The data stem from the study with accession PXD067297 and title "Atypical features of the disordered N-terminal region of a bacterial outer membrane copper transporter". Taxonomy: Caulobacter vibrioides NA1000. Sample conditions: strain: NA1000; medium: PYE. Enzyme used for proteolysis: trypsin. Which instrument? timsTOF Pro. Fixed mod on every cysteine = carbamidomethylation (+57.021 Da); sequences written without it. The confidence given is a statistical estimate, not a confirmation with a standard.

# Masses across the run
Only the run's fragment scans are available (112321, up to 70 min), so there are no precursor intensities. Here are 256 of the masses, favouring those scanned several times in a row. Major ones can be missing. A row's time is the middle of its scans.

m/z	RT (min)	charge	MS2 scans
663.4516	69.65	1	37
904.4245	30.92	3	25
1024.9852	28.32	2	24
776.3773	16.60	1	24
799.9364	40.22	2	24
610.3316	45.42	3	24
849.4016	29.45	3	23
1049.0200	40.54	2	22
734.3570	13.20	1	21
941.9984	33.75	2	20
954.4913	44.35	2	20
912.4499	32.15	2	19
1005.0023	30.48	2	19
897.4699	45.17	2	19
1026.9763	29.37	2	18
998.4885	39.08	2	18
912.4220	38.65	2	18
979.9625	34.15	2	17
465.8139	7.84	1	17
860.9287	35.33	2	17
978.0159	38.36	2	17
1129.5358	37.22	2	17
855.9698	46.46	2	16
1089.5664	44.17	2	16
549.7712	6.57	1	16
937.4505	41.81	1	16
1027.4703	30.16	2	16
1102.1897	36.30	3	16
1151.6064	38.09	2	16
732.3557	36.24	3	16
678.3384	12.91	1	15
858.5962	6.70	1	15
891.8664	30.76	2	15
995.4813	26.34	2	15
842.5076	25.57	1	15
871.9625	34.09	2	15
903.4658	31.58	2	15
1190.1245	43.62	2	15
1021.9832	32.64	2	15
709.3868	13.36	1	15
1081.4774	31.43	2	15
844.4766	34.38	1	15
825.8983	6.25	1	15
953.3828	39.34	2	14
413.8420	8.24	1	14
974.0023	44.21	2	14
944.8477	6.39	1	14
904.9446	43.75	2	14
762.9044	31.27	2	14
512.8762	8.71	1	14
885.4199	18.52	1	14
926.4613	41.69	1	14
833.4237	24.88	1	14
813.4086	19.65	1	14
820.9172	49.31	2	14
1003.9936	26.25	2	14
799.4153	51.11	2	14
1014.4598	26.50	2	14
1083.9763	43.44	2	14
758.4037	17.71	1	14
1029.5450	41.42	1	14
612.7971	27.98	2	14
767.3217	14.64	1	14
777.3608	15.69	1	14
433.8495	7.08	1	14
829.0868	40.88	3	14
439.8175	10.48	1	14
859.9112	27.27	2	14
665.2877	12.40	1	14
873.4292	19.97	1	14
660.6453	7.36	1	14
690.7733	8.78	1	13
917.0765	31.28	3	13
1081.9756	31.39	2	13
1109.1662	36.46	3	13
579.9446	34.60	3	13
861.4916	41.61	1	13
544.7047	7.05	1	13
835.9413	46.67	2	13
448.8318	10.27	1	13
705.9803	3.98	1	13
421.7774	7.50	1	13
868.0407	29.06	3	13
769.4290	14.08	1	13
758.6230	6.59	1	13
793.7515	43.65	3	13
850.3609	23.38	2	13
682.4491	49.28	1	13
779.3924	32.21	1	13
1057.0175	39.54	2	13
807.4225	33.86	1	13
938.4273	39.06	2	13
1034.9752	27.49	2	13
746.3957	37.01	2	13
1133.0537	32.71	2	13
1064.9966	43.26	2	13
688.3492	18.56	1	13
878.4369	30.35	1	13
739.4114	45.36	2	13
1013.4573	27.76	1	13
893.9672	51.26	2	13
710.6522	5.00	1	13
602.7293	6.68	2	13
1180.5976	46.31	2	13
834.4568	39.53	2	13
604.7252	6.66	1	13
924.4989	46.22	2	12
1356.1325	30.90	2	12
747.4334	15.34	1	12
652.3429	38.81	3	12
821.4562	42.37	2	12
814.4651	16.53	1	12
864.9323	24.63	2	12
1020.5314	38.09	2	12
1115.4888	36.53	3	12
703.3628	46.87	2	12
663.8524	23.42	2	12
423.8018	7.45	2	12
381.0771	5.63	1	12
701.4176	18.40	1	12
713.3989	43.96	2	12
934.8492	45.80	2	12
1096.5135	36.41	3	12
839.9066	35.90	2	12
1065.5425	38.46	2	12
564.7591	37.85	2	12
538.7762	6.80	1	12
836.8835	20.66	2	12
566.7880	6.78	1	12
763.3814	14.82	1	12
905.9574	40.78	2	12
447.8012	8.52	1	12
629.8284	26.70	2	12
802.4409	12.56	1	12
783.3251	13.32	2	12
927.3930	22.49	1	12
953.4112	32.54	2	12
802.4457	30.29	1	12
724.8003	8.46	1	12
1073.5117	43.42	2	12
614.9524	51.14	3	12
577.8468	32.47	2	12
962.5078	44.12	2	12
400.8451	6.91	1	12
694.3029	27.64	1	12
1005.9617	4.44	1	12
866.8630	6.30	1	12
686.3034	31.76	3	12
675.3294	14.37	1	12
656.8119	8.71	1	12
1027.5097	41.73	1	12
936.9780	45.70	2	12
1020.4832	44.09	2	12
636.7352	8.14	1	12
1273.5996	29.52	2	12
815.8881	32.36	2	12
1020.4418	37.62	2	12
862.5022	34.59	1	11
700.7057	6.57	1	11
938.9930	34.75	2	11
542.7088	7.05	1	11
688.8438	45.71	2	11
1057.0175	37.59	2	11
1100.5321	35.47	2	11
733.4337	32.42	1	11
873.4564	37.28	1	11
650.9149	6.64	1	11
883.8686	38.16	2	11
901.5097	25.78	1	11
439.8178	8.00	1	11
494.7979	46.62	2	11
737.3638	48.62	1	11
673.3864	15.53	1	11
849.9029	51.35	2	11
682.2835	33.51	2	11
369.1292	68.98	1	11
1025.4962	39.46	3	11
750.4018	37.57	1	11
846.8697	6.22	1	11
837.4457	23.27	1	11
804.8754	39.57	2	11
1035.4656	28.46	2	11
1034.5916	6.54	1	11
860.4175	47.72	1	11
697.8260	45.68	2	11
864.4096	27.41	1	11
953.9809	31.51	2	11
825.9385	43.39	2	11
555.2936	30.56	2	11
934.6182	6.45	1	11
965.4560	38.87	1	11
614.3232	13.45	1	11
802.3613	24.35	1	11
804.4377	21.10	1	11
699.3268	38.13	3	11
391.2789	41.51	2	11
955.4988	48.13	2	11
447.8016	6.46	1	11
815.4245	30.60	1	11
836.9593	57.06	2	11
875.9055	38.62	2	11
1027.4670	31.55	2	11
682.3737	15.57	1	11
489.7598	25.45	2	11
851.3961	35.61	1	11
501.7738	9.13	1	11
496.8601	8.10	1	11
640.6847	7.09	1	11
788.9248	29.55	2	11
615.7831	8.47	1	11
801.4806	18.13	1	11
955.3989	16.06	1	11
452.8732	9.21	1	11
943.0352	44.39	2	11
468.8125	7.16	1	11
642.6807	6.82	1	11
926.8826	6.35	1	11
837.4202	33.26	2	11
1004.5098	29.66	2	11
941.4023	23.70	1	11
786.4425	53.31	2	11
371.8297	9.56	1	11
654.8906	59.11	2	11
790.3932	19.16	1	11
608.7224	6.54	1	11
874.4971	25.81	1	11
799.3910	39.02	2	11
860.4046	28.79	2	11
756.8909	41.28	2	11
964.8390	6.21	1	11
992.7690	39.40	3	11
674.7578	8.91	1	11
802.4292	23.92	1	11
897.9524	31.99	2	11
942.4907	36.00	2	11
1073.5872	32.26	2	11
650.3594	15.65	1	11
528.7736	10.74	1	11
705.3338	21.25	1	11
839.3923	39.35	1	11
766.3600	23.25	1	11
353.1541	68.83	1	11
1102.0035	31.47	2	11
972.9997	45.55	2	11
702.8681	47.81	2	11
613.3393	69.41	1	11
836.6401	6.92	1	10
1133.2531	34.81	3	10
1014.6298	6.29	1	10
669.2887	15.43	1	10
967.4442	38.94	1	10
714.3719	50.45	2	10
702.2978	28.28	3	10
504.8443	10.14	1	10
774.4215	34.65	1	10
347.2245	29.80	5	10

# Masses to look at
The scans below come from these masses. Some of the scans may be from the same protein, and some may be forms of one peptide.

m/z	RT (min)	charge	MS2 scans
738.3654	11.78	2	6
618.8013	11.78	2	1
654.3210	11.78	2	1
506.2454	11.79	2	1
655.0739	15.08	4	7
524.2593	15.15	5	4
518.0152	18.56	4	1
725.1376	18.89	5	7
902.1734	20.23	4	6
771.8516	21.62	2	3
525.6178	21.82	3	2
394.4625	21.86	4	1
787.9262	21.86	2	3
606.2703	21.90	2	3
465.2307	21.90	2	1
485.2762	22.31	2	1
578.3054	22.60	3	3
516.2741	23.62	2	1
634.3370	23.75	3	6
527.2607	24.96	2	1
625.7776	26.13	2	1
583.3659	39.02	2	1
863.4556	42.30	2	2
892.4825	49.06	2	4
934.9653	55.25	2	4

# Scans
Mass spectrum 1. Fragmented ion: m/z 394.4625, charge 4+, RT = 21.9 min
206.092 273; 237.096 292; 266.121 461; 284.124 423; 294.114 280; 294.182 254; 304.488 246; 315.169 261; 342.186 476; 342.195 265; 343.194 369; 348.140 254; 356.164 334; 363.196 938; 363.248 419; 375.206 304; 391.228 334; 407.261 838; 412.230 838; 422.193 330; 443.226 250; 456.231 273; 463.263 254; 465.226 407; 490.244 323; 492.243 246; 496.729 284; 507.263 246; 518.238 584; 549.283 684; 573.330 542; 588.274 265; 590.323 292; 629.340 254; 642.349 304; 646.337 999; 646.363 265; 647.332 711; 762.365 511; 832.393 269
Putative IDs: {"APPPVLAPADPHAGHK": "high, 85%"}
From: Copper resistance protein B (CCNA_01016, A0A0H3C699)
Fragment ions: {"412.23": "y4", "549.28": "y5", "646.34": "y6", "832.39": "y8", "465.23": "y9++", "363.20": "b4", "266.12": "int. HAG", "391.23": "int. PPPV", "407.26": "int. PPVL"}

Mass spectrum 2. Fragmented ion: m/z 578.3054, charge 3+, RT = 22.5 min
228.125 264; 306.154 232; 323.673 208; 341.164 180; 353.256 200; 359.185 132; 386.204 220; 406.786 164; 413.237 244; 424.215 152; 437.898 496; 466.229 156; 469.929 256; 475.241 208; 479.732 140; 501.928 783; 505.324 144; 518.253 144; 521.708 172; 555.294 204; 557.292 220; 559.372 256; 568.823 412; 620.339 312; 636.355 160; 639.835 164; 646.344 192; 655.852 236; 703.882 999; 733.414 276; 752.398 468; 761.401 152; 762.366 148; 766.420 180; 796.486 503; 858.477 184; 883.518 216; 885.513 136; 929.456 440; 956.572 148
Putative IDs: {"ASAPPPVLAPADPHAGHK": "high, 90%"}
From: Copper resistance protein B (CCNA_01016, A0A0H3C699)
Fragment ions: {"646.34": "y6", "323.67": "y6++", "929.46": "y9", "557.29": "y11++", "703.88": "y14++", "752.40": "y15++", "424.22": "b5", "620.34": "b7", "733.41": "b8", "883.52": "b10-H2O", "306.15": "int. PHA"}

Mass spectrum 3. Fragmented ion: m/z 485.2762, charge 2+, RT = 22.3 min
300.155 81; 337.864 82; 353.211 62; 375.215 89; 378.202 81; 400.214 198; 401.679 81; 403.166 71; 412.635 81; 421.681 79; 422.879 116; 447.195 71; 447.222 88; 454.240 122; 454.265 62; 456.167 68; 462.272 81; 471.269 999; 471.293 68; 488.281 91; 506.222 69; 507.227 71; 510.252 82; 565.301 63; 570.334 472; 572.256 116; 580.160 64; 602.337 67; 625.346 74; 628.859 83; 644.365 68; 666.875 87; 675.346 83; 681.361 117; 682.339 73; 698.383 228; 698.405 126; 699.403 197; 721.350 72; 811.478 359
Putative IDs: {"ASIQVPAGAR": "high, 90%"}
From: Imidazolonepropionase related amidohydrolase (CCNA_02051, A0A0H3C8U8)
Fragment ions: {"471.27": "y5", "570.33": "y6", "698.41": "y7", "811.48": "y8", "400.21": "b4", "454.24": "y5-NH3", "681.36": "y7-NH3"}

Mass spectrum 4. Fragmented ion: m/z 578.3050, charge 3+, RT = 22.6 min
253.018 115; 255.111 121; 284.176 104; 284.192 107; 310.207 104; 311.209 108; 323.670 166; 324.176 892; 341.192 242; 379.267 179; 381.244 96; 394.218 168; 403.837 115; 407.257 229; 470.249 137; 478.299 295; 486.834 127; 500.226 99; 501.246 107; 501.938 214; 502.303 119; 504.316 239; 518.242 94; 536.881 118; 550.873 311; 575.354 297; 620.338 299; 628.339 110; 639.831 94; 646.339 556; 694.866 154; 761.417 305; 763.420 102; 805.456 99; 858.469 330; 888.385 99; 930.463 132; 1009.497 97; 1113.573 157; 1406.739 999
Same precursor as scan 2 and at about the same time. The peaks in common include that scan's b7, y6 and y6++.
Putative IDs: {"ASAPPPVLAPADPHAGHK": "low, 55%"}
From: Copper resistance protein B (CCNA_01016, A0A0H3C699), if the peptide is right
Fragment ions: {"341.19": "y3", "646.34": "y6", "323.67": "y6++", "1113.57": "y11", "1406.74": "y14", "501.94": "y15+++", "620.34": "b7", "394.22": "y4-H2O", "694.87": "y14-H2O++", "478.30": "int. PPVLA", "504.32": "int. PPPVL", "575.35": "int. PPPVLA"}

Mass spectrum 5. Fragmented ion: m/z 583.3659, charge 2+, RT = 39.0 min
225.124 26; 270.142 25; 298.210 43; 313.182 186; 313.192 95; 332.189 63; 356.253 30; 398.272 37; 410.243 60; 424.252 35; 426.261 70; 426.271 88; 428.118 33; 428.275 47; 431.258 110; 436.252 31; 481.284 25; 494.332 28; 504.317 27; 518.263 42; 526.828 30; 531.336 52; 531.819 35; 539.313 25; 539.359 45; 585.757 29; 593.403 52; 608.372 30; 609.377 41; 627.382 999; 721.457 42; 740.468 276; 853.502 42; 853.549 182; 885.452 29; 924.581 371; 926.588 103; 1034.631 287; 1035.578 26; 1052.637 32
Putative IDs: {"LQALIPVVQGK": "very high, 99%"}
From: Imidazolonepropionase related amidohydrolase (CCNA_02051, A0A0H3C8U8)
Fragment ions: {"332.19": "y3", "431.26": "y4", "627.38": "y6", "740.47": "y7", "853.55": "y8", "924.58": "y9", "1052.64": "y10", "526.83": "y10++", "313.18": "b3", "426.27": "b4", "539.36": "b5", "225.12": "b2-NH3", "298.21": "int. ALI", "424.25": "int. PVVQ"}

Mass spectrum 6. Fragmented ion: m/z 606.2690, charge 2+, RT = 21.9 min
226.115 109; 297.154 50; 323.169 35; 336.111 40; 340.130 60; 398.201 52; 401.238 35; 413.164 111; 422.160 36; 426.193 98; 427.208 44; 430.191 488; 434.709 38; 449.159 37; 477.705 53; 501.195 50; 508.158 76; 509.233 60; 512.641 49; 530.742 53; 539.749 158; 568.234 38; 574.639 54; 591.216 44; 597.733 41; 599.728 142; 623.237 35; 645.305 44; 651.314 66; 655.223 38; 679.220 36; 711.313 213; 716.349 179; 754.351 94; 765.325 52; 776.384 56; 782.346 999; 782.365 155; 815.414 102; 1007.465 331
Putative IDs: {"MPGPEQAAPQAD": "moderate, 70%"}
From: Copper resistance protein B (CCNA_01016, A0A0H3C699), if the peptide is right
Fragment ions: {"430.19": "y4", "711.31": "b7", "782.35": "b8", "1007.47": "b10", "413.16": "y4-NH3", "623.24": "b6-NH3", "765.33": "b8-NH3", "754.35": "a8", "297.15": "int. APQ", "509.23": "int. PGPEQ"}

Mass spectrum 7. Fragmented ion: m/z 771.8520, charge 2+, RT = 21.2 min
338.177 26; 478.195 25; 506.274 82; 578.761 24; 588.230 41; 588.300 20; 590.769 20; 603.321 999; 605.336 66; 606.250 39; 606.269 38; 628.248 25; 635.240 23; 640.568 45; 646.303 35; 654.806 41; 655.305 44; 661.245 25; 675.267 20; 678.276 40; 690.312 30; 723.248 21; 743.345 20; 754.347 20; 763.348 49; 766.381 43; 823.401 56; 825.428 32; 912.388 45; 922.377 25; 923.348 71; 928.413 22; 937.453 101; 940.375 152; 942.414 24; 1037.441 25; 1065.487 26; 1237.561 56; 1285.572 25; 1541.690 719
Putative IDs: {"YAAGDQNGYPPAYR": "very high, 99%"}
From: Imidazolonepropionase related amidohydrolase (CCNA_02051, A0A0H3C8U8)
Fragment ions: {"338.18": "y2", "506.27": "y4", "603.32": "y5", "766.38": "y6", "823.40": "y7", "937.45": "y8", "590.77": "y10++", "1237.56": "y11", "654.81": "y12++", "690.31": "y13++", "478.20": "b5", "606.25": "b6", "940.38": "b9", "1037.44": "b10", "588.23": "b6-H2O", "922.38": "b9-H2O", "923.35": "b9-NH3", "912.39": "a9", "763.35": "prec-NH3++", "655.31": "y12++ iso1"}

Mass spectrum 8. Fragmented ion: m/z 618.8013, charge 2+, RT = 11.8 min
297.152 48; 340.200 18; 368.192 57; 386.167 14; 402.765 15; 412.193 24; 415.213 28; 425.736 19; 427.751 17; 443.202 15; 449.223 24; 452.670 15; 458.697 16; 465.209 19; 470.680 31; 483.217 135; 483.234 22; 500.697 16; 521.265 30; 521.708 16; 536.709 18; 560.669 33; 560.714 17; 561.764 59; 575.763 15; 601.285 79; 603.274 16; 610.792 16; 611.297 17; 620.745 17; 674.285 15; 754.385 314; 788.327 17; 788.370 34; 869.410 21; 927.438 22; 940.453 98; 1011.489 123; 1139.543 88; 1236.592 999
Putative IDs: {"PQAADPHAHHR": "very high, 99%"}
From: Copper resistance protein B (CCNA_01016, A0A0H3C699)
Fragment ions: {"754.39": "y6", "869.41": "y7", "940.45": "y8", "1011.49": "y9", "1139.54": "y10", "297.15": "b3", "368.19": "b4", "483.22": "b5", "788.37": "b8", "561.76": "y10-NH3++", "465.21": "b5-H2O", "386.17": "b8-NH3++", "340.20": "a4", "1236.59": "prec"}

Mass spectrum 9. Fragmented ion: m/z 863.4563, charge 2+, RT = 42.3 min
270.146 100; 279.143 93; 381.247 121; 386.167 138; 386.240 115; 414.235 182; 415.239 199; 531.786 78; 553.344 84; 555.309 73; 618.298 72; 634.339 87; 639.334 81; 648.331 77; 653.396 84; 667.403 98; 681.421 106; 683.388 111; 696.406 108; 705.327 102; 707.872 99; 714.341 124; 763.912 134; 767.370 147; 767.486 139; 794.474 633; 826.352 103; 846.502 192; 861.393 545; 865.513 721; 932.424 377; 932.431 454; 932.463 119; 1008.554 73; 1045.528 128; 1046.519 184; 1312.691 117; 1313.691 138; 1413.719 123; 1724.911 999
Putative IDs: {"GGVVTPGLIAPSSNLGASE": "high, 90%"}
From: Imidazolonepropionase related amidohydrolase (CCNA_02051, A0A0H3C8U8)
Fragment ions: {"861.39": "y9", "932.43": "y10", "1413.72": "y15", "414.24": "b5", "794.47": "b9", "865.51": "b10", "386.24": "a5", "381.25": "int. PGLI", "386.17": "int. PSSN"}

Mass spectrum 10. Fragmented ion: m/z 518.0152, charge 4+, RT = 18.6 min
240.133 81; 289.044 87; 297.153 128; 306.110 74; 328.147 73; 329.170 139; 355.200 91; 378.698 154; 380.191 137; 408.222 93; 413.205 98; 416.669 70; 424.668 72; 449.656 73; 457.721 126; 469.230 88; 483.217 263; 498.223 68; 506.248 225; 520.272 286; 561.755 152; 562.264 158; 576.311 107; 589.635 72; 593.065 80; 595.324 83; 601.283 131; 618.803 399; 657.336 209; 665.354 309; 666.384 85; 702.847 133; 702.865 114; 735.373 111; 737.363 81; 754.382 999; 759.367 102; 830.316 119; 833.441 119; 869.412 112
Putative IDs: {"APAAPVSAPAPQAADPHAHHR": "high, 90%"}
From: Copper resistance protein B (CCNA_01016, A0A0H3C699)
Fragment ions: {"520.27": "y4", "657.34": "y5", "329.17": "y5++", "754.38": "y6", "869.41": "y7", "506.25": "y9++", "618.80": "y11++", "702.85": "y13++", "240.13": "b3", "408.22": "b5", "665.35": "b8", "833.44": "b10", "737.36": "y6-NH3", "561.76": "y10-NH3++", "576.31": "b7-H2O", "297.15": "int. APQ", "355.20": "int. APVS", "483.22": "int. HAHH"}

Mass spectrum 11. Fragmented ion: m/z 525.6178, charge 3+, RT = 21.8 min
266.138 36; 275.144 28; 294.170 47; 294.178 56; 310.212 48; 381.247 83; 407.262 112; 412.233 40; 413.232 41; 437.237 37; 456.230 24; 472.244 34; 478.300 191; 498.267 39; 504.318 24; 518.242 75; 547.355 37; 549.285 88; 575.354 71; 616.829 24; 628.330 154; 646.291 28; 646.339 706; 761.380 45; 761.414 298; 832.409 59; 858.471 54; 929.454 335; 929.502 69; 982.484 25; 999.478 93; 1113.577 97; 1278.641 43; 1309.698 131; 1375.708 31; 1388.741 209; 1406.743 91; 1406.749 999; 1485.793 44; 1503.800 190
The same neutral mass as scan 1, in a different charge state and at about the same time. Recurring here: scan 1's y4, y5, y6 and y8.
Putative IDs: {"APPPVLAPADPHAGHK": "very high, 99%"}
From: Copper resistance protein B (CCNA_01016, A0A0H3C699)
Fragment ions: {"412.23": "y4", "549.29": "y5", "275.14": "y5++", "646.34": "y6", "832.41": "y8", "929.45": "y9", "1113.58": "y11", "1309.70": "y13", "437.24": "y13+++", "1406.75": "y14", "1503.80": "y15", "575.35": "b6", "929.50": "b10", "456.23": "y9-H2O++", "982.48": "y10-H2O", "1388.74": "y14-H2O", "1485.79": "y15-H2O", "547.36": "a6", "294.18": "int. PPV", "310.21": "int. PVL", "381.25": "int. PVLA", "407.26": "int. PPVL", "478.30": "int. PPVLA", "504.32": "int. PPPVL"}

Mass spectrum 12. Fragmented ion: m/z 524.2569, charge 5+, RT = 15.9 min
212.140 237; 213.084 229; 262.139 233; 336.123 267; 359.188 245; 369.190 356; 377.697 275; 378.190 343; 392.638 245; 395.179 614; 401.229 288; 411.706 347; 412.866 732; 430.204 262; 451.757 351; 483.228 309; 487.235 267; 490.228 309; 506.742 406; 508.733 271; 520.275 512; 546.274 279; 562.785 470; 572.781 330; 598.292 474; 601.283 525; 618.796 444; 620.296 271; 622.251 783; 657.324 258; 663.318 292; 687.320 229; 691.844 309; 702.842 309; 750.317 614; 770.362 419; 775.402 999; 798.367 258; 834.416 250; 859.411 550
Relative to scan 10, this peptide measures about 548.22 Da heavier. Shared peaks include scan 10's y4, y5, y11++ and y13++.
Putative IDs: {"HHHHAPAAPVSAPAPQAADPHAHHR": "moderate, 75%"}
From: Copper resistance protein B (CCNA_01016, A0A0H3C699), if the peptide is right
Fragment ions: {"520.28": "y4", "657.32": "y5", "377.70": "y6++", "618.80": "y11++", "412.87": "y11+++", "702.84": "y13++", "859.41": "b8", "430.20": "b8++", "369.19": "y6-NH3++", "770.36": "b7-H2O", "562.79": "b11-H2O++", "598.29": "b12-H2O++"}

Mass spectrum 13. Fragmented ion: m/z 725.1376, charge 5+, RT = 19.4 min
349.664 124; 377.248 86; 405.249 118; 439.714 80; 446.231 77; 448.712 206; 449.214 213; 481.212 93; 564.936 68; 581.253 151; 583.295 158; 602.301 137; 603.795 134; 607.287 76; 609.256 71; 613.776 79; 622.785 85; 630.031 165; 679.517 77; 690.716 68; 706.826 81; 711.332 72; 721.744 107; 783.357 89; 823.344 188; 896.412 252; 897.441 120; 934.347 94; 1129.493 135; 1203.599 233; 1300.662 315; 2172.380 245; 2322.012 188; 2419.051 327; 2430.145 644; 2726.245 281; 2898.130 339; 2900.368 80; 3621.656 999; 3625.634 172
Putative IDs: {"MPGPEQAAPQADPHAGHHM[+15.9949]HHAPPPIPTDHAAER": "low, 40%", "M[+15.9949]PGPEQAAPQADPHAGHHMHHAPPPIPTDHAAER": "very low, 15%"}
Same sequence; the site is what is uncertain.
From: Copper resistance protein B (CCNA_01016, A0A0H3C699), if the peptide is right
Fragment ions for the leading candidate: {"446.23": "y4", "583.30": "y5", "349.66": "y6++", "896.41": "y8", "448.71": "y8++", "1203.60": "y11", "602.30": "y11++", "1300.66": "y12", "679.52": "y32^5", "2322.01": "b22", "2419.05": "b23", "2726.25": "b26", "439.71": "y8-H2O++", "3621.66": "prec", "405.25": "int. PPPI", "449.21": "y8++ iso1"}

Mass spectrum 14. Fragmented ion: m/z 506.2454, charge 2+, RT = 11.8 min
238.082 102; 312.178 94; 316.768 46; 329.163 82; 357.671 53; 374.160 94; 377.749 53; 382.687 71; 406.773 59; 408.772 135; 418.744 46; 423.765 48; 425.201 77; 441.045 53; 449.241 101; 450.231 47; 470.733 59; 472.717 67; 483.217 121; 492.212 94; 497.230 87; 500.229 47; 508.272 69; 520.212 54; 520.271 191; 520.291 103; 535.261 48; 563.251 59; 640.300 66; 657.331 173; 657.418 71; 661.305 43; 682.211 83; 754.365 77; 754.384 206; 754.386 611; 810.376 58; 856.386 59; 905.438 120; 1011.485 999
Compared with scan 10, the neutral mass is about 1057.56 Da lighter. Recurring here: scan 10's y4, y5 and y6.
Putative IDs: {"AADPHAHHR": "very high, 99%"}
From: Copper resistance protein B (CCNA_01016, A0A0H3C699)
Fragment ions: {"312.18": "y2", "449.24": "y3", "520.27": "y4", "657.33": "y5", "754.39": "y6", "470.73": "y8++", "492.21": "b5", "563.25": "b6", "640.30": "y5-NH3", "535.26": "a6", "1011.49": "prec", "483.22": "int. HAHH"}

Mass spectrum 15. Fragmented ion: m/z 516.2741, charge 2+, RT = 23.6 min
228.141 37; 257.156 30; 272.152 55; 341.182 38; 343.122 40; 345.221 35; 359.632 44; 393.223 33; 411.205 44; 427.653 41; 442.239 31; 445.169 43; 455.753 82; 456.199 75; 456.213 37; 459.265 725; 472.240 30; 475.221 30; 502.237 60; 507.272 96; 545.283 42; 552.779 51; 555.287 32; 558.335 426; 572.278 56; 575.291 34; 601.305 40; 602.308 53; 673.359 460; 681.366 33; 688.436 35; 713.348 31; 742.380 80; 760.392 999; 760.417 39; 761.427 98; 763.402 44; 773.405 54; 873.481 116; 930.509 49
Putative IDs: {"TGLSDVGGAVR": "very high, 99%"}
From: Conserved transmembrane protein (CCNA_02679, A0A0H3CCQ7)
Fragment ions: {"345.22": "y3", "459.27": "y5", "558.34": "y6", "673.36": "y7", "760.39": "y8", "873.48": "y9", "930.51": "y10", "257.16": "y2-NH3", "442.24": "y5-NH3", "742.38": "y8-H2O", "341.18": "b4-H2O", "456.21": "b5-H2O", "507.27": "prec-H2O++"}

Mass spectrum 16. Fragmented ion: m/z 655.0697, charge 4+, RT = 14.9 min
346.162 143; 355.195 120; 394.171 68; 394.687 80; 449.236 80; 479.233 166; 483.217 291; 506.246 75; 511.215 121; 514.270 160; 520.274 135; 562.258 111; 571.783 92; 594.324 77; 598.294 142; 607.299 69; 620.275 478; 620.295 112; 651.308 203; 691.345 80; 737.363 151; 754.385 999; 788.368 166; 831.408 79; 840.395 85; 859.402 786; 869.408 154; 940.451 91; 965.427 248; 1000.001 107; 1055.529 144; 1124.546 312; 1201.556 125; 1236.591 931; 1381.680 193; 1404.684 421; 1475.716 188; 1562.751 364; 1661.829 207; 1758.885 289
Against scan 10, the neutral mass is about 548.22 Da heavier. Shared peaks include scan 10's y4, y6, y7 and y9++. Moved by the same mass: scan 10's b3 to 788.37 (b7 here), b10 to 1381.68 (b14 here).
Putative IDs: {"HHHHAPAAPVSAPAPQAADPHAHHR": "very high, 99%"}
From: Copper resistance protein B (CCNA_01016, A0A0H3C699)
Fragment ions: {"449.24": "y3", "520.27": "y4", "754.39": "y6", "869.41": "y7", "940.45": "y8", "506.25": "y9++", "1236.59": "y11", "1404.68": "y13", "1475.72": "y14", "1562.75": "y15", "1661.83": "y16", "831.41": "y16++", "1758.89": "y17", "620.28": "b5", "788.37": "b7", "394.69": "b7++", "859.40": "b8", "1055.53": "b10", "571.78": "b11++", "607.30": "b12++", "1381.68": "b14", "691.35": "b14++", "737.36": "y6-NH3", "394.17": "b3-H2O", "1124.55": "b11-H2O", "598.29": "b12-H2O++", "346.16": "int. HHA", "355.20": "int. APVS", "483.22": "int. HHHA"}

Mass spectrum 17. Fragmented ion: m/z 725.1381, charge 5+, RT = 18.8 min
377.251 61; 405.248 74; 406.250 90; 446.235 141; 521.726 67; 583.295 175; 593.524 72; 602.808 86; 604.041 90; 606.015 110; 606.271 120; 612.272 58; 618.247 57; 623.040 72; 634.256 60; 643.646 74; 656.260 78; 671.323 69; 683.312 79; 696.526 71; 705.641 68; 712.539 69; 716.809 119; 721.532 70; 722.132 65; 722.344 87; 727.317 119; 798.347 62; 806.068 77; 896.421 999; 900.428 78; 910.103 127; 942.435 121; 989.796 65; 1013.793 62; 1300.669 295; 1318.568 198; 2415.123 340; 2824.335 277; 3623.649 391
Putative IDs: {"M[+15.9949]PGPEQAAPQADPHAGHHMHHAPPPIPTDHAAER": "low, 55%"}
From: Copper resistance protein B (CCNA_01016, A0A0H3C699), if the peptide is right
Fragment ions: {"446.24": "y4", "583.30": "y5", "896.42": "y8", "1300.67": "y12", "2824.34": "y26", "656.26": "b6", "727.32": "b7", "798.35": "b8", "1013.79": "b29+++", "721.53": "prec-H2O^5", "405.25": "int. PPPI"}

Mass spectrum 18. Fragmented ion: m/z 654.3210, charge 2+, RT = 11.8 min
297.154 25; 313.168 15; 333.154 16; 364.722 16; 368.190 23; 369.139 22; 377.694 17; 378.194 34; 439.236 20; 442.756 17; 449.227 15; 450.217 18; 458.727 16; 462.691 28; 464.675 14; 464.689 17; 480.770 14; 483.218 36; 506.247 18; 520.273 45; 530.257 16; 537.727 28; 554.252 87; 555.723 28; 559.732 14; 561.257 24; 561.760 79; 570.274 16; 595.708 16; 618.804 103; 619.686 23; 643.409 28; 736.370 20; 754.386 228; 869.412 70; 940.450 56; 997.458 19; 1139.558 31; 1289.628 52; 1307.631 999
Against scan 8, the neutral mass is about 71.04 Da heavier. Recurring here: that scan's y6, y7, y8 and y10. Shifted by that mass: that scan's b3 to 368.19 (b4 here), b4 to 439.24 (b5 here), b5 to 554.25 (b6 here).
Putative IDs: {"APQAADPHAHHR": "very high, 99%"}
From: Copper resistance protein B (CCNA_01016, A0A0H3C699)
Fragment ions: {"520.27": "y4", "754.39": "y6", "377.69": "y6++", "869.41": "y7", "940.45": "y8", "506.25": "y9++", "1139.56": "y10", "570.27": "y10++", "618.80": "y11++", "297.15": "b3", "368.19": "b4", "439.24": "b5", "554.25": "b6", "561.76": "y10-NH3++", "1307.63": "prec", "483.22": "int. HAHH"}

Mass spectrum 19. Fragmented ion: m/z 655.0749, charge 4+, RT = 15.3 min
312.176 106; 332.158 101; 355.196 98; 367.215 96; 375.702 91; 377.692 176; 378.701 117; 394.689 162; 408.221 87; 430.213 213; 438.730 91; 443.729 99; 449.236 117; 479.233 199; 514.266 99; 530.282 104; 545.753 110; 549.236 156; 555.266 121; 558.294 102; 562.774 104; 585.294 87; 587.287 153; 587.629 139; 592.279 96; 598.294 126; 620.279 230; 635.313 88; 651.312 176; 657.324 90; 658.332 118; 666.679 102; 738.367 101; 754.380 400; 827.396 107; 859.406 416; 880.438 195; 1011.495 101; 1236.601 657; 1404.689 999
The same precursor as scan 16 and at about the same time. The peaks in common include scan 16's b5, b7++, b8, y3, y6, y11 and y13.
Putative IDs: {"HHHHAPAAPVSAPAPQAADPHAHHR": "very high, 99%"}
From: Copper resistance protein B (CCNA_01016, A0A0H3C699)
Fragment ions: {"312.18": "y2", "449.24": "y3", "657.32": "y5", "754.38": "y6", "377.69": "y6++", "1011.50": "y9", "1236.60": "y11", "1404.69": "y13", "738.37": "y14++", "666.68": "y20+++", "827.40": "y24+++", "549.24": "b4", "620.28": "b5", "394.69": "b7++", "859.41": "b8", "430.21": "b8++", "562.77": "b11-H2O++", "598.29": "b12-H2O++", "355.20": "int. APVS"}

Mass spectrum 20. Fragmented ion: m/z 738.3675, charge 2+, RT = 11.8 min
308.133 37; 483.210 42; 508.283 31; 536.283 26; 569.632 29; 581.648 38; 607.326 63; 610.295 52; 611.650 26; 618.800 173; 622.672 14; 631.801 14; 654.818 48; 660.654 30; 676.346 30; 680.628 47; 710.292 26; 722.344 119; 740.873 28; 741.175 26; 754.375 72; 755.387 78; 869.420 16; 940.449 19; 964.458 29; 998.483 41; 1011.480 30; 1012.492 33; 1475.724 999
Compared with scan 18, this peptide measures about 168.09 Da heavier. Shared peaks include that scan's y6, y7, y8 and y11++. Shifted by that mass: scan 18's b4 to 536.28 (b6 here), b5 to 607.33 (b7 here), b6 to 722.34 (b8 here).
Putative IDs: {"APAPQAADPHAHHR": "high, 90%"}
From: Copper resistance protein B (CCNA_01016, A0A0H3C699)
Fragment ions: {"754.38": "y6", "869.42": "y7", "940.45": "y8", "1011.48": "y9", "618.80": "y11++", "536.28": "b6", "607.33": "b7", "722.34": "b8", "610.30": "y11-NH3++", "508.28": "a6", "1475.72": "prec"}

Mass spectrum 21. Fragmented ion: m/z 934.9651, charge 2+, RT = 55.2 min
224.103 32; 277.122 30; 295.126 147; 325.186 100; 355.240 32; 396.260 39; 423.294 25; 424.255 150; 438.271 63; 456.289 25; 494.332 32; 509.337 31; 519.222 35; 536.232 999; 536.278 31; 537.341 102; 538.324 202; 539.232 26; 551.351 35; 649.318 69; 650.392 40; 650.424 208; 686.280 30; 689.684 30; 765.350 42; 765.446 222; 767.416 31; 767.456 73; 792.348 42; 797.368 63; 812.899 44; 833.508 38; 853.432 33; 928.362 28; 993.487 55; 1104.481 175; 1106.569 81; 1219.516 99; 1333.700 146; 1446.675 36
Putative IDs: {"AGVPVILDPQDDLPGSFE": "high, 90%"}
From: Imidazolonepropionase related amidohydrolase (CCNA_02051, A0A0H3C8U8)
Fragment ions: {"295.13": "y2", "536.23": "y5", "649.32": "y6", "1104.48": "y10", "1219.52": "y11", "325.19": "b4", "424.26": "b5", "537.34": "b6", "650.42": "b7", "765.45": "b8", "1333.70": "b13", "277.12": "y2-H2O", "396.26": "a5", "423.29": "int. PVIL", "538.32": "int. PVILD"}

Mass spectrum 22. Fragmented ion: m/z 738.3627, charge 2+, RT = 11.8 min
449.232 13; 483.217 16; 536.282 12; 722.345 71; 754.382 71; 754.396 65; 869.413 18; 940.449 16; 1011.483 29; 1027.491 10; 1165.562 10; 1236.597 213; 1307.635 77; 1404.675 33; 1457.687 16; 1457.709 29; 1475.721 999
Same precursor as scan 20 and at about the same time. The peaks in common include scan 20's b6, b8, y6, y7, y8 and y9.
Putative IDs: {"APAPQAADPHAHHR": "very high, 99%"}
From: Copper resistance protein B (CCNA_01016, A0A0H3C699)
Fragment ions: {"449.23": "y3", "754.38": "y6", "869.41": "y7", "940.45": "y8", "1011.48": "y9", "1236.60": "y11", "1307.64": "y12", "1404.68": "y13", "536.28": "b6", "722.35": "b8", "1027.49": "b11", "1475.72": "prec", "483.22": "int. HAHH"}

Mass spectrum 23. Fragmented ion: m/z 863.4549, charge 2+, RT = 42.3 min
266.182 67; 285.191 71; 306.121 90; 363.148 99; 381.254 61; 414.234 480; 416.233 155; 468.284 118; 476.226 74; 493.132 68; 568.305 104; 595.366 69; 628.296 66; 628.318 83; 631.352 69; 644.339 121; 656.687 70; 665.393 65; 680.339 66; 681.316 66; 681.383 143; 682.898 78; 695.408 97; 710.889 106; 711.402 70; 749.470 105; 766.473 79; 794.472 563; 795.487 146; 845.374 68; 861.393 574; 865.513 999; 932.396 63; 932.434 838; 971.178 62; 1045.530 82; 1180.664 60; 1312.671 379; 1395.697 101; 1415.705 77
Same precursor as scan 9 and at about the same time. Shared peaks include that scan's b5, b9, b10, y9 and y10.
Putative IDs: {"GGVVTPGLIAPSSNLGASE": "high, 90%"}
From: Imidazolonepropionase related amidohydrolase (CCNA_02051, A0A0H3C8U8)
Fragment ions: {"363.15": "y4", "476.23": "y5", "861.39": "y9", "932.43": "y10", "1045.53": "y11", "1312.67": "y14", "414.23": "b5", "568.31": "b7", "681.38": "b8", "794.47": "b9", "865.51": "b10", "1395.70": "y15-H2O"}

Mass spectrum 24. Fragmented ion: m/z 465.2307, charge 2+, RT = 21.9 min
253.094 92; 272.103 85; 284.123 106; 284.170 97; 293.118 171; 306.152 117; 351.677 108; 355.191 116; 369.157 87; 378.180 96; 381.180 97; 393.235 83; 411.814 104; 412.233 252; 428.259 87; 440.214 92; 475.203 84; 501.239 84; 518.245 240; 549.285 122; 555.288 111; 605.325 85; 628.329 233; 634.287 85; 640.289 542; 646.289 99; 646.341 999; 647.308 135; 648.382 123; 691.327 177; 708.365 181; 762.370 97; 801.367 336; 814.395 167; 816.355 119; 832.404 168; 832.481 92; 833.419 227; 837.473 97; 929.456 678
Compared with scan 1, the neutral mass is about 645.37 Da lighter. The peaks in common include scan 1's y4, y5, y6 and y8.
Putative IDs: {"PADPHAGHK": "very high, 98%"}
From: Copper resistance protein B (CCNA_01016, A0A0H3C699)
Fragment ions: {"284.17": "y2", "412.23": "y4", "549.29": "y5", "646.34": "y6", "832.40": "y8", "284.12": "b3", "381.18": "b4", "518.25": "b5", "646.29": "b7", "814.40": "y8-H2O", "929.46": "prec"}

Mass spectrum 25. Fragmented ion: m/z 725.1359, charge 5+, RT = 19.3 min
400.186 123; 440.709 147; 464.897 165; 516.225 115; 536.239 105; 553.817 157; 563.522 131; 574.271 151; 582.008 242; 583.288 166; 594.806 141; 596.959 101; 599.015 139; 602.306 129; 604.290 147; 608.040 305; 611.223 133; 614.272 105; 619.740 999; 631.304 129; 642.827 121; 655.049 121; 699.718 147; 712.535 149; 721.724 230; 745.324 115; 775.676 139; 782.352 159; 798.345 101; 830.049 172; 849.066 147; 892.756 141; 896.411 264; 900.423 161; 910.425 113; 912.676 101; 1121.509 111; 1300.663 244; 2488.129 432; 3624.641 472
Putative IDs: {"MPGPEQAAPQADPHAGHHM[+15.9949]HHAPPPIPTDHAAER": "very low, 30%", "M[+15.9949]PGPEQAAPQADPHAGHHMHHAPPPIPTDHAAER": "very low, 25%"}
Same sequence; the site is what is uncertain.
From: Copper resistance protein B (CCNA_01016, A0A0H3C699), if the peptide is right
Fragment ions for the leading candidate: {"583.29": "y5", "400.19": "y7++", "896.41": "y8", "602.31": "y11++", "1300.66": "y12", "782.35": "b8", "721.72": "prec-NH3^5"}

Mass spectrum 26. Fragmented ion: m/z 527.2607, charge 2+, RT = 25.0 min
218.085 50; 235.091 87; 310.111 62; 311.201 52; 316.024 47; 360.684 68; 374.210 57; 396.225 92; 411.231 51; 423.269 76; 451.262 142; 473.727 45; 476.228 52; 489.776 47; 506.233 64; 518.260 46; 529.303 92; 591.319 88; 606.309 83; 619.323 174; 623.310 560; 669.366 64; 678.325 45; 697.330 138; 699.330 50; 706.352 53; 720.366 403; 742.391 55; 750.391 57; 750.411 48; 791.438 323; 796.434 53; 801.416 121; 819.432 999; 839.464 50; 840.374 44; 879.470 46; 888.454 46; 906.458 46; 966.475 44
Putative IDs: {"SILHGDPVSE": "very high, 99%"}
From: Chitooligosaccharide deacetylase (CCNA_02688, A0A0H3CB99)
Fragment ions: {"235.09": "y2", "966.48": "y9", "451.26": "b4", "623.31": "b6", "720.37": "b7", "360.68": "b7++", "819.43": "b8", "906.46": "b9", "801.42": "b8-H2O", "888.45": "b9-H2O", "423.27": "a4", "791.44": "a8", "518.26": "prec-H2O++", "310.11": "int. HGD"}

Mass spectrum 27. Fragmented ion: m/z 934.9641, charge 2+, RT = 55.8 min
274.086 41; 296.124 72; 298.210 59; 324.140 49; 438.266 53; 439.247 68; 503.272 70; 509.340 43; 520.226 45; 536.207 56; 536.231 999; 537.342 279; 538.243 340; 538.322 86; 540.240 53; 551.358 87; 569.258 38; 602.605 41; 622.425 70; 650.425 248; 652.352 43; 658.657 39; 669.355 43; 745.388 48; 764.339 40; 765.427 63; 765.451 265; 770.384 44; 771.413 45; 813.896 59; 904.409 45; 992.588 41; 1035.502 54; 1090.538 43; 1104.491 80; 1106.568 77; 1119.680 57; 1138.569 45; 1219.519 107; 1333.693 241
The same precursor as scan 21. The peaks in common include that scan's b6, b7, b8, b13, y5, y10 and y11.
Putative IDs: {"AGVPVILDPQDDLPGSFE": "high, 90%"}
From: Imidazolonepropionase related amidohydrolase (CCNA_02051, A0A0H3C8U8)
Fragment ions: {"536.23": "y5", "764.34": "y7", "1104.49": "y10", "1219.52": "y11", "537.34": "b6", "650.43": "b7", "765.45": "b8", "1333.69": "b13", "622.43": "a7", "538.32": "int. PVILD", "569.26": "int. PQDDL"}

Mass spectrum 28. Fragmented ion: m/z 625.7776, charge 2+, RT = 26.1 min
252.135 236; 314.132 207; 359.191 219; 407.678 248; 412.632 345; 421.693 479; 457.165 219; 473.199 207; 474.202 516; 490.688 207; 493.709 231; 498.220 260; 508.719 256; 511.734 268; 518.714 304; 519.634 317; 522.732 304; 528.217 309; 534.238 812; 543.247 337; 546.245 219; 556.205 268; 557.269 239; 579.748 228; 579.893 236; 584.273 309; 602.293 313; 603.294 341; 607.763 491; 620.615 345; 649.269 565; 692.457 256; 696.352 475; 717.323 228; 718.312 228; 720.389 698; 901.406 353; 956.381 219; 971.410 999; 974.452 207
Putative IDs: {"TAAPNFDPSTTE": "moderate, 70%"}
From: Conserved transmembrane protein (CCNA_02679, A0A0H3CCQ7), if the peptide is right
Fragment ions: {"534.24": "y5", "649.27": "y6", "602.29": "b6", "717.32": "b7", "901.41": "b9"}

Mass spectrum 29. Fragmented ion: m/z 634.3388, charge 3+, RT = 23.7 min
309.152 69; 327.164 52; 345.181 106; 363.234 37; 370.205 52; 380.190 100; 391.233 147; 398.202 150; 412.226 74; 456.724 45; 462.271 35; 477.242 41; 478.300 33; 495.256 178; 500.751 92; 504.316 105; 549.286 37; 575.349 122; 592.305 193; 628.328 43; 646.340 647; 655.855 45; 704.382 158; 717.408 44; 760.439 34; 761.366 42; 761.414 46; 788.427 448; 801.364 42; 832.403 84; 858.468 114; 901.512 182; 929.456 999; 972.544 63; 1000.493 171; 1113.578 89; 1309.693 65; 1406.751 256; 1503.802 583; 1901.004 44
Against scan 2, the neutral mass is about 168.10 Da heavier. The peaks in common include scan 2's y6 and y9. Moved by the same mass: scan 2's b5 to 592.31 (b7 here), b7 to 788.43 (b9 here), b8 to 901.51 (b10 here).
Putative IDs: {"APASAPPPVLAPADPHAGHK": "high, 95%"}
From: Copper resistance protein B (CCNA_01016, A0A0H3C699)
Fragment ions: {"412.23": "y4", "549.29": "y5", "646.34": "y6", "761.37": "y7", "832.40": "y8", "929.46": "y9", "1000.49": "y10", "500.75": "y10++", "1113.58": "y11", "1309.69": "y13", "1406.75": "y14", "1503.80": "y15", "327.16": "b4", "398.20": "b5", "495.26": "b6", "592.31": "b7", "788.43": "b9", "901.51": "b10", "972.54": "b11", "309.15": "b4-H2O", "380.19": "b5-H2O", "477.24": "b6-H2O", "370.21": "a5", "628.33": "prec-H2O+++", "1901.00": "prec", "391.23": "int. PPPV", "478.30": "int. PPVLA", "504.32": "int. PPPVL", "575.35": "int. PPPVLA"}

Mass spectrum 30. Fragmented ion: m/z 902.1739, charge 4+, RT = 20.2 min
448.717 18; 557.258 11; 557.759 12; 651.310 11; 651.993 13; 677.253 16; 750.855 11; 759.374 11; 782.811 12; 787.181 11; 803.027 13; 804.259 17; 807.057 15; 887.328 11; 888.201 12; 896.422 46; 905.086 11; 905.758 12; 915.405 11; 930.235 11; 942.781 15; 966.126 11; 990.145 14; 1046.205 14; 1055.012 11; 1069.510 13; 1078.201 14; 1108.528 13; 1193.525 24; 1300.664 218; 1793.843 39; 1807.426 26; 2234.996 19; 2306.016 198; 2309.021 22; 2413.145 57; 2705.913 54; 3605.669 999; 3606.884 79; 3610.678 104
Putative IDs: {"MPGPEQAAPQADPHAGHHMHHAPPPIPTDHAAER": "low, 60%"}
From: Copper resistance protein B (CCNA_01016, A0A0H3C699), if the peptide is right
Fragment ions: {"896.42": "y8", "448.72": "y8++", "1300.66": "y12", "2413.15": "y22", "1193.53": "b12", "915.41": "b18++", "2235.00": "b21", "2306.02": "b22", "3605.67": "prec"}

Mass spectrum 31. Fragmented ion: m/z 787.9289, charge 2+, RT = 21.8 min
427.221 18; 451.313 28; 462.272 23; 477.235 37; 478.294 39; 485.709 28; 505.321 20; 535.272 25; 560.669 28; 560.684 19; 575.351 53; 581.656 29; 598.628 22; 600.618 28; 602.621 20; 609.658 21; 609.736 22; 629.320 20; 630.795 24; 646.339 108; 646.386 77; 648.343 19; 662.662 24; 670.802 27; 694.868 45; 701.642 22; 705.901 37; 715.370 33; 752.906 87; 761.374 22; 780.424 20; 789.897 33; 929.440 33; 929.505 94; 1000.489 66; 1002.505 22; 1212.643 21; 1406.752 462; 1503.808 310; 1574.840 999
The same neutral mass as scan 11, in a different charge state and at about the same time. The peaks in common include scan 11's b6, b10, y6, y14 and y15.
Putative IDs: {"APPPVLAPADPHAGHK": "very high, 99%"}
From: Copper resistance protein B (CCNA_01016, A0A0H3C699)
Fragment ions: {"646.34": "y6", "761.37": "y7", "1000.49": "y10", "1212.64": "y12", "1406.75": "y14", "1503.81": "y15", "462.27": "b5", "575.35": "b6", "646.39": "b7", "929.51": "b10", "629.32": "y6-NH3", "694.87": "y14-H2O++", "1574.84": "prec"}

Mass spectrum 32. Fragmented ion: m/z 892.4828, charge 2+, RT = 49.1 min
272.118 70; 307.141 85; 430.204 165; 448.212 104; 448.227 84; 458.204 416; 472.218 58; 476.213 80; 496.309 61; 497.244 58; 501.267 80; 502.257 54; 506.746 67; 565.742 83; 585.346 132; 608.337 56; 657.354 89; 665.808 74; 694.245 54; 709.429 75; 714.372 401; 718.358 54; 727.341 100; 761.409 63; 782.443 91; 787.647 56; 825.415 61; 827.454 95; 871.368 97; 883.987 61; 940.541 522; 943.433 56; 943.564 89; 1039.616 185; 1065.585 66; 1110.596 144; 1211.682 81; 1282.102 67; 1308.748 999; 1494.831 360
Putative IDs: {"TTSWPTAVLIGGVEQPK": "very high, 99%"}
From: Imidazolonepropionase related amidohydrolase (CCNA_02051, A0A0H3C8U8)
Fragment ions: {"501.27": "y4", "657.35": "y6", "714.37": "y7", "827.45": "y8", "940.54": "y9", "1039.62": "y10", "1211.68": "y12", "1308.75": "y13", "1494.83": "y14", "476.21": "b4", "782.44": "y15-H2O++", "458.20": "b4-H2O", "727.34": "b7-H2O", "883.99": "prec-NH3++", "472.22": "int. TSWP"}

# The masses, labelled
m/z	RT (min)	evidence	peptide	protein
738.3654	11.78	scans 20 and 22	APAPQAADPHAHHR	Copper resistance protein B (A0A0H3C699)
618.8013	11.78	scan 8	PQAADPHAHHR	Copper resistance protein B (A0A0H3C699)
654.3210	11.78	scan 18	APQAADPHAHHR	Copper resistance protein B (A0A0H3C699)
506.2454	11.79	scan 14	AADPHAHHR	Copper resistance protein B (A0A0H3C699)
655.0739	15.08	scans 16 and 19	HHHHAPAAPVSAPAPQAADPHAHHR	Copper resistance protein B (A0A0H3C699)
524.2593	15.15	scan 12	HHHHAPAAPVSAPAPQAADPHAHHR (uncertain)	Copper resistance protein B (A0A0H3C699), if the peptide is right
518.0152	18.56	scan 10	APAAPVSAPAPQAADPHAHHR	Copper resistance protein B (A0A0H3C699)
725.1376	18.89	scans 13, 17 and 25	M[+15.9949]PGPEQAAPQADPHAGHHMHHAPPPIPTDHAAER (uncertain)	Copper resistance protein B (A0A0H3C699), if the peptide is right
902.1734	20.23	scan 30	MPGPEQAAPQADPHAGHHMHHAPPPIPTDHAAER (uncertain)	Copper resistance protein B (A0A0H3C699), if the peptide is right
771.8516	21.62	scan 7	YAAGDQNGYPPAYR	Imidazolonepropionase related amidohydrolase (A0A0H3C8U8)
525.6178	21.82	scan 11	APPPVLAPADPHAGHK	Copper resistance protein B (A0A0H3C699)
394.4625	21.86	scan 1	APPPVLAPADPHAGHK	Copper resistance protein B (A0A0H3C699)
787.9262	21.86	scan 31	APPPVLAPADPHAGHK	Copper resistance protein B (A0A0H3C699)
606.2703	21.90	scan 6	MPGPEQAAPQAD (uncertain)	Copper resistance protein B (A0A0H3C699), if the peptide is right
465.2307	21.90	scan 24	PADPHAGHK	Copper resistance protein B (A0A0H3C699)
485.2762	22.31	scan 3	ASIQVPAGAR	Imidazolonepropionase related amidohydrolase (A0A0H3C8U8)
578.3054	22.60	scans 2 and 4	ASAPPPVLAPADPHAGHK	Copper resistance protein B (A0A0H3C699)
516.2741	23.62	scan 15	TGLSDVGGAVR	Conserved transmembrane protein (A0A0H3CCQ7)
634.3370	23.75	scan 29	APASAPPPVLAPADPHAGHK	Copper resistance protein B (A0A0H3C699)
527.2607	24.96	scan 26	SILHGDPVSE	Chitooligosaccharide deacetylase (A0A0H3CB99)
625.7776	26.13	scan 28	TAAPNFDPSTTE (uncertain)	Conserved transmembrane protein (A0A0H3CCQ7), if the peptide is right
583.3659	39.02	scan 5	LQALIPVVQGK	Imidazolonepropionase related amidohydrolase (A0A0H3C8U8)
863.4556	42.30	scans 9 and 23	GGVVTPGLIAPSSNLGASE	Imidazolonepropionase related amidohydrolase (A0A0H3C8U8)
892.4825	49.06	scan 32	TTSWPTAVLIGGVEQPK	Imidazolonepropionase related amidohydrolase (A0A0H3C8U8)
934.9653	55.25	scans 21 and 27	AGVPVILDPQDDLPGSFE	Imidazolonepropionase related amidohydrolase (A0A0H3C8U8)

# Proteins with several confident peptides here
- Scans 1, 2, 8, 10, 11, 14, 16, 18, 19, 20, 22, 24, 29 and 31: 10 peptides of Copper resistance protein B (CCNA_01016, A0A0H3C699). These scans cover residues 9-53 of its 302 residues. Scans 4, 6, 12, 13, 17, 25 and 30 may belong here too.
- Scans 3, 5, 7, 9, 21, 23, 27 and 32: 6 peptides of Imidazolonepropionase related amidohydrolase (CCNA_02051, A0A0H3C8U8). These scans cover residues 55-64, 70-88, 249-259, 304-321, 410-426 and 437-450 of its 450 residues.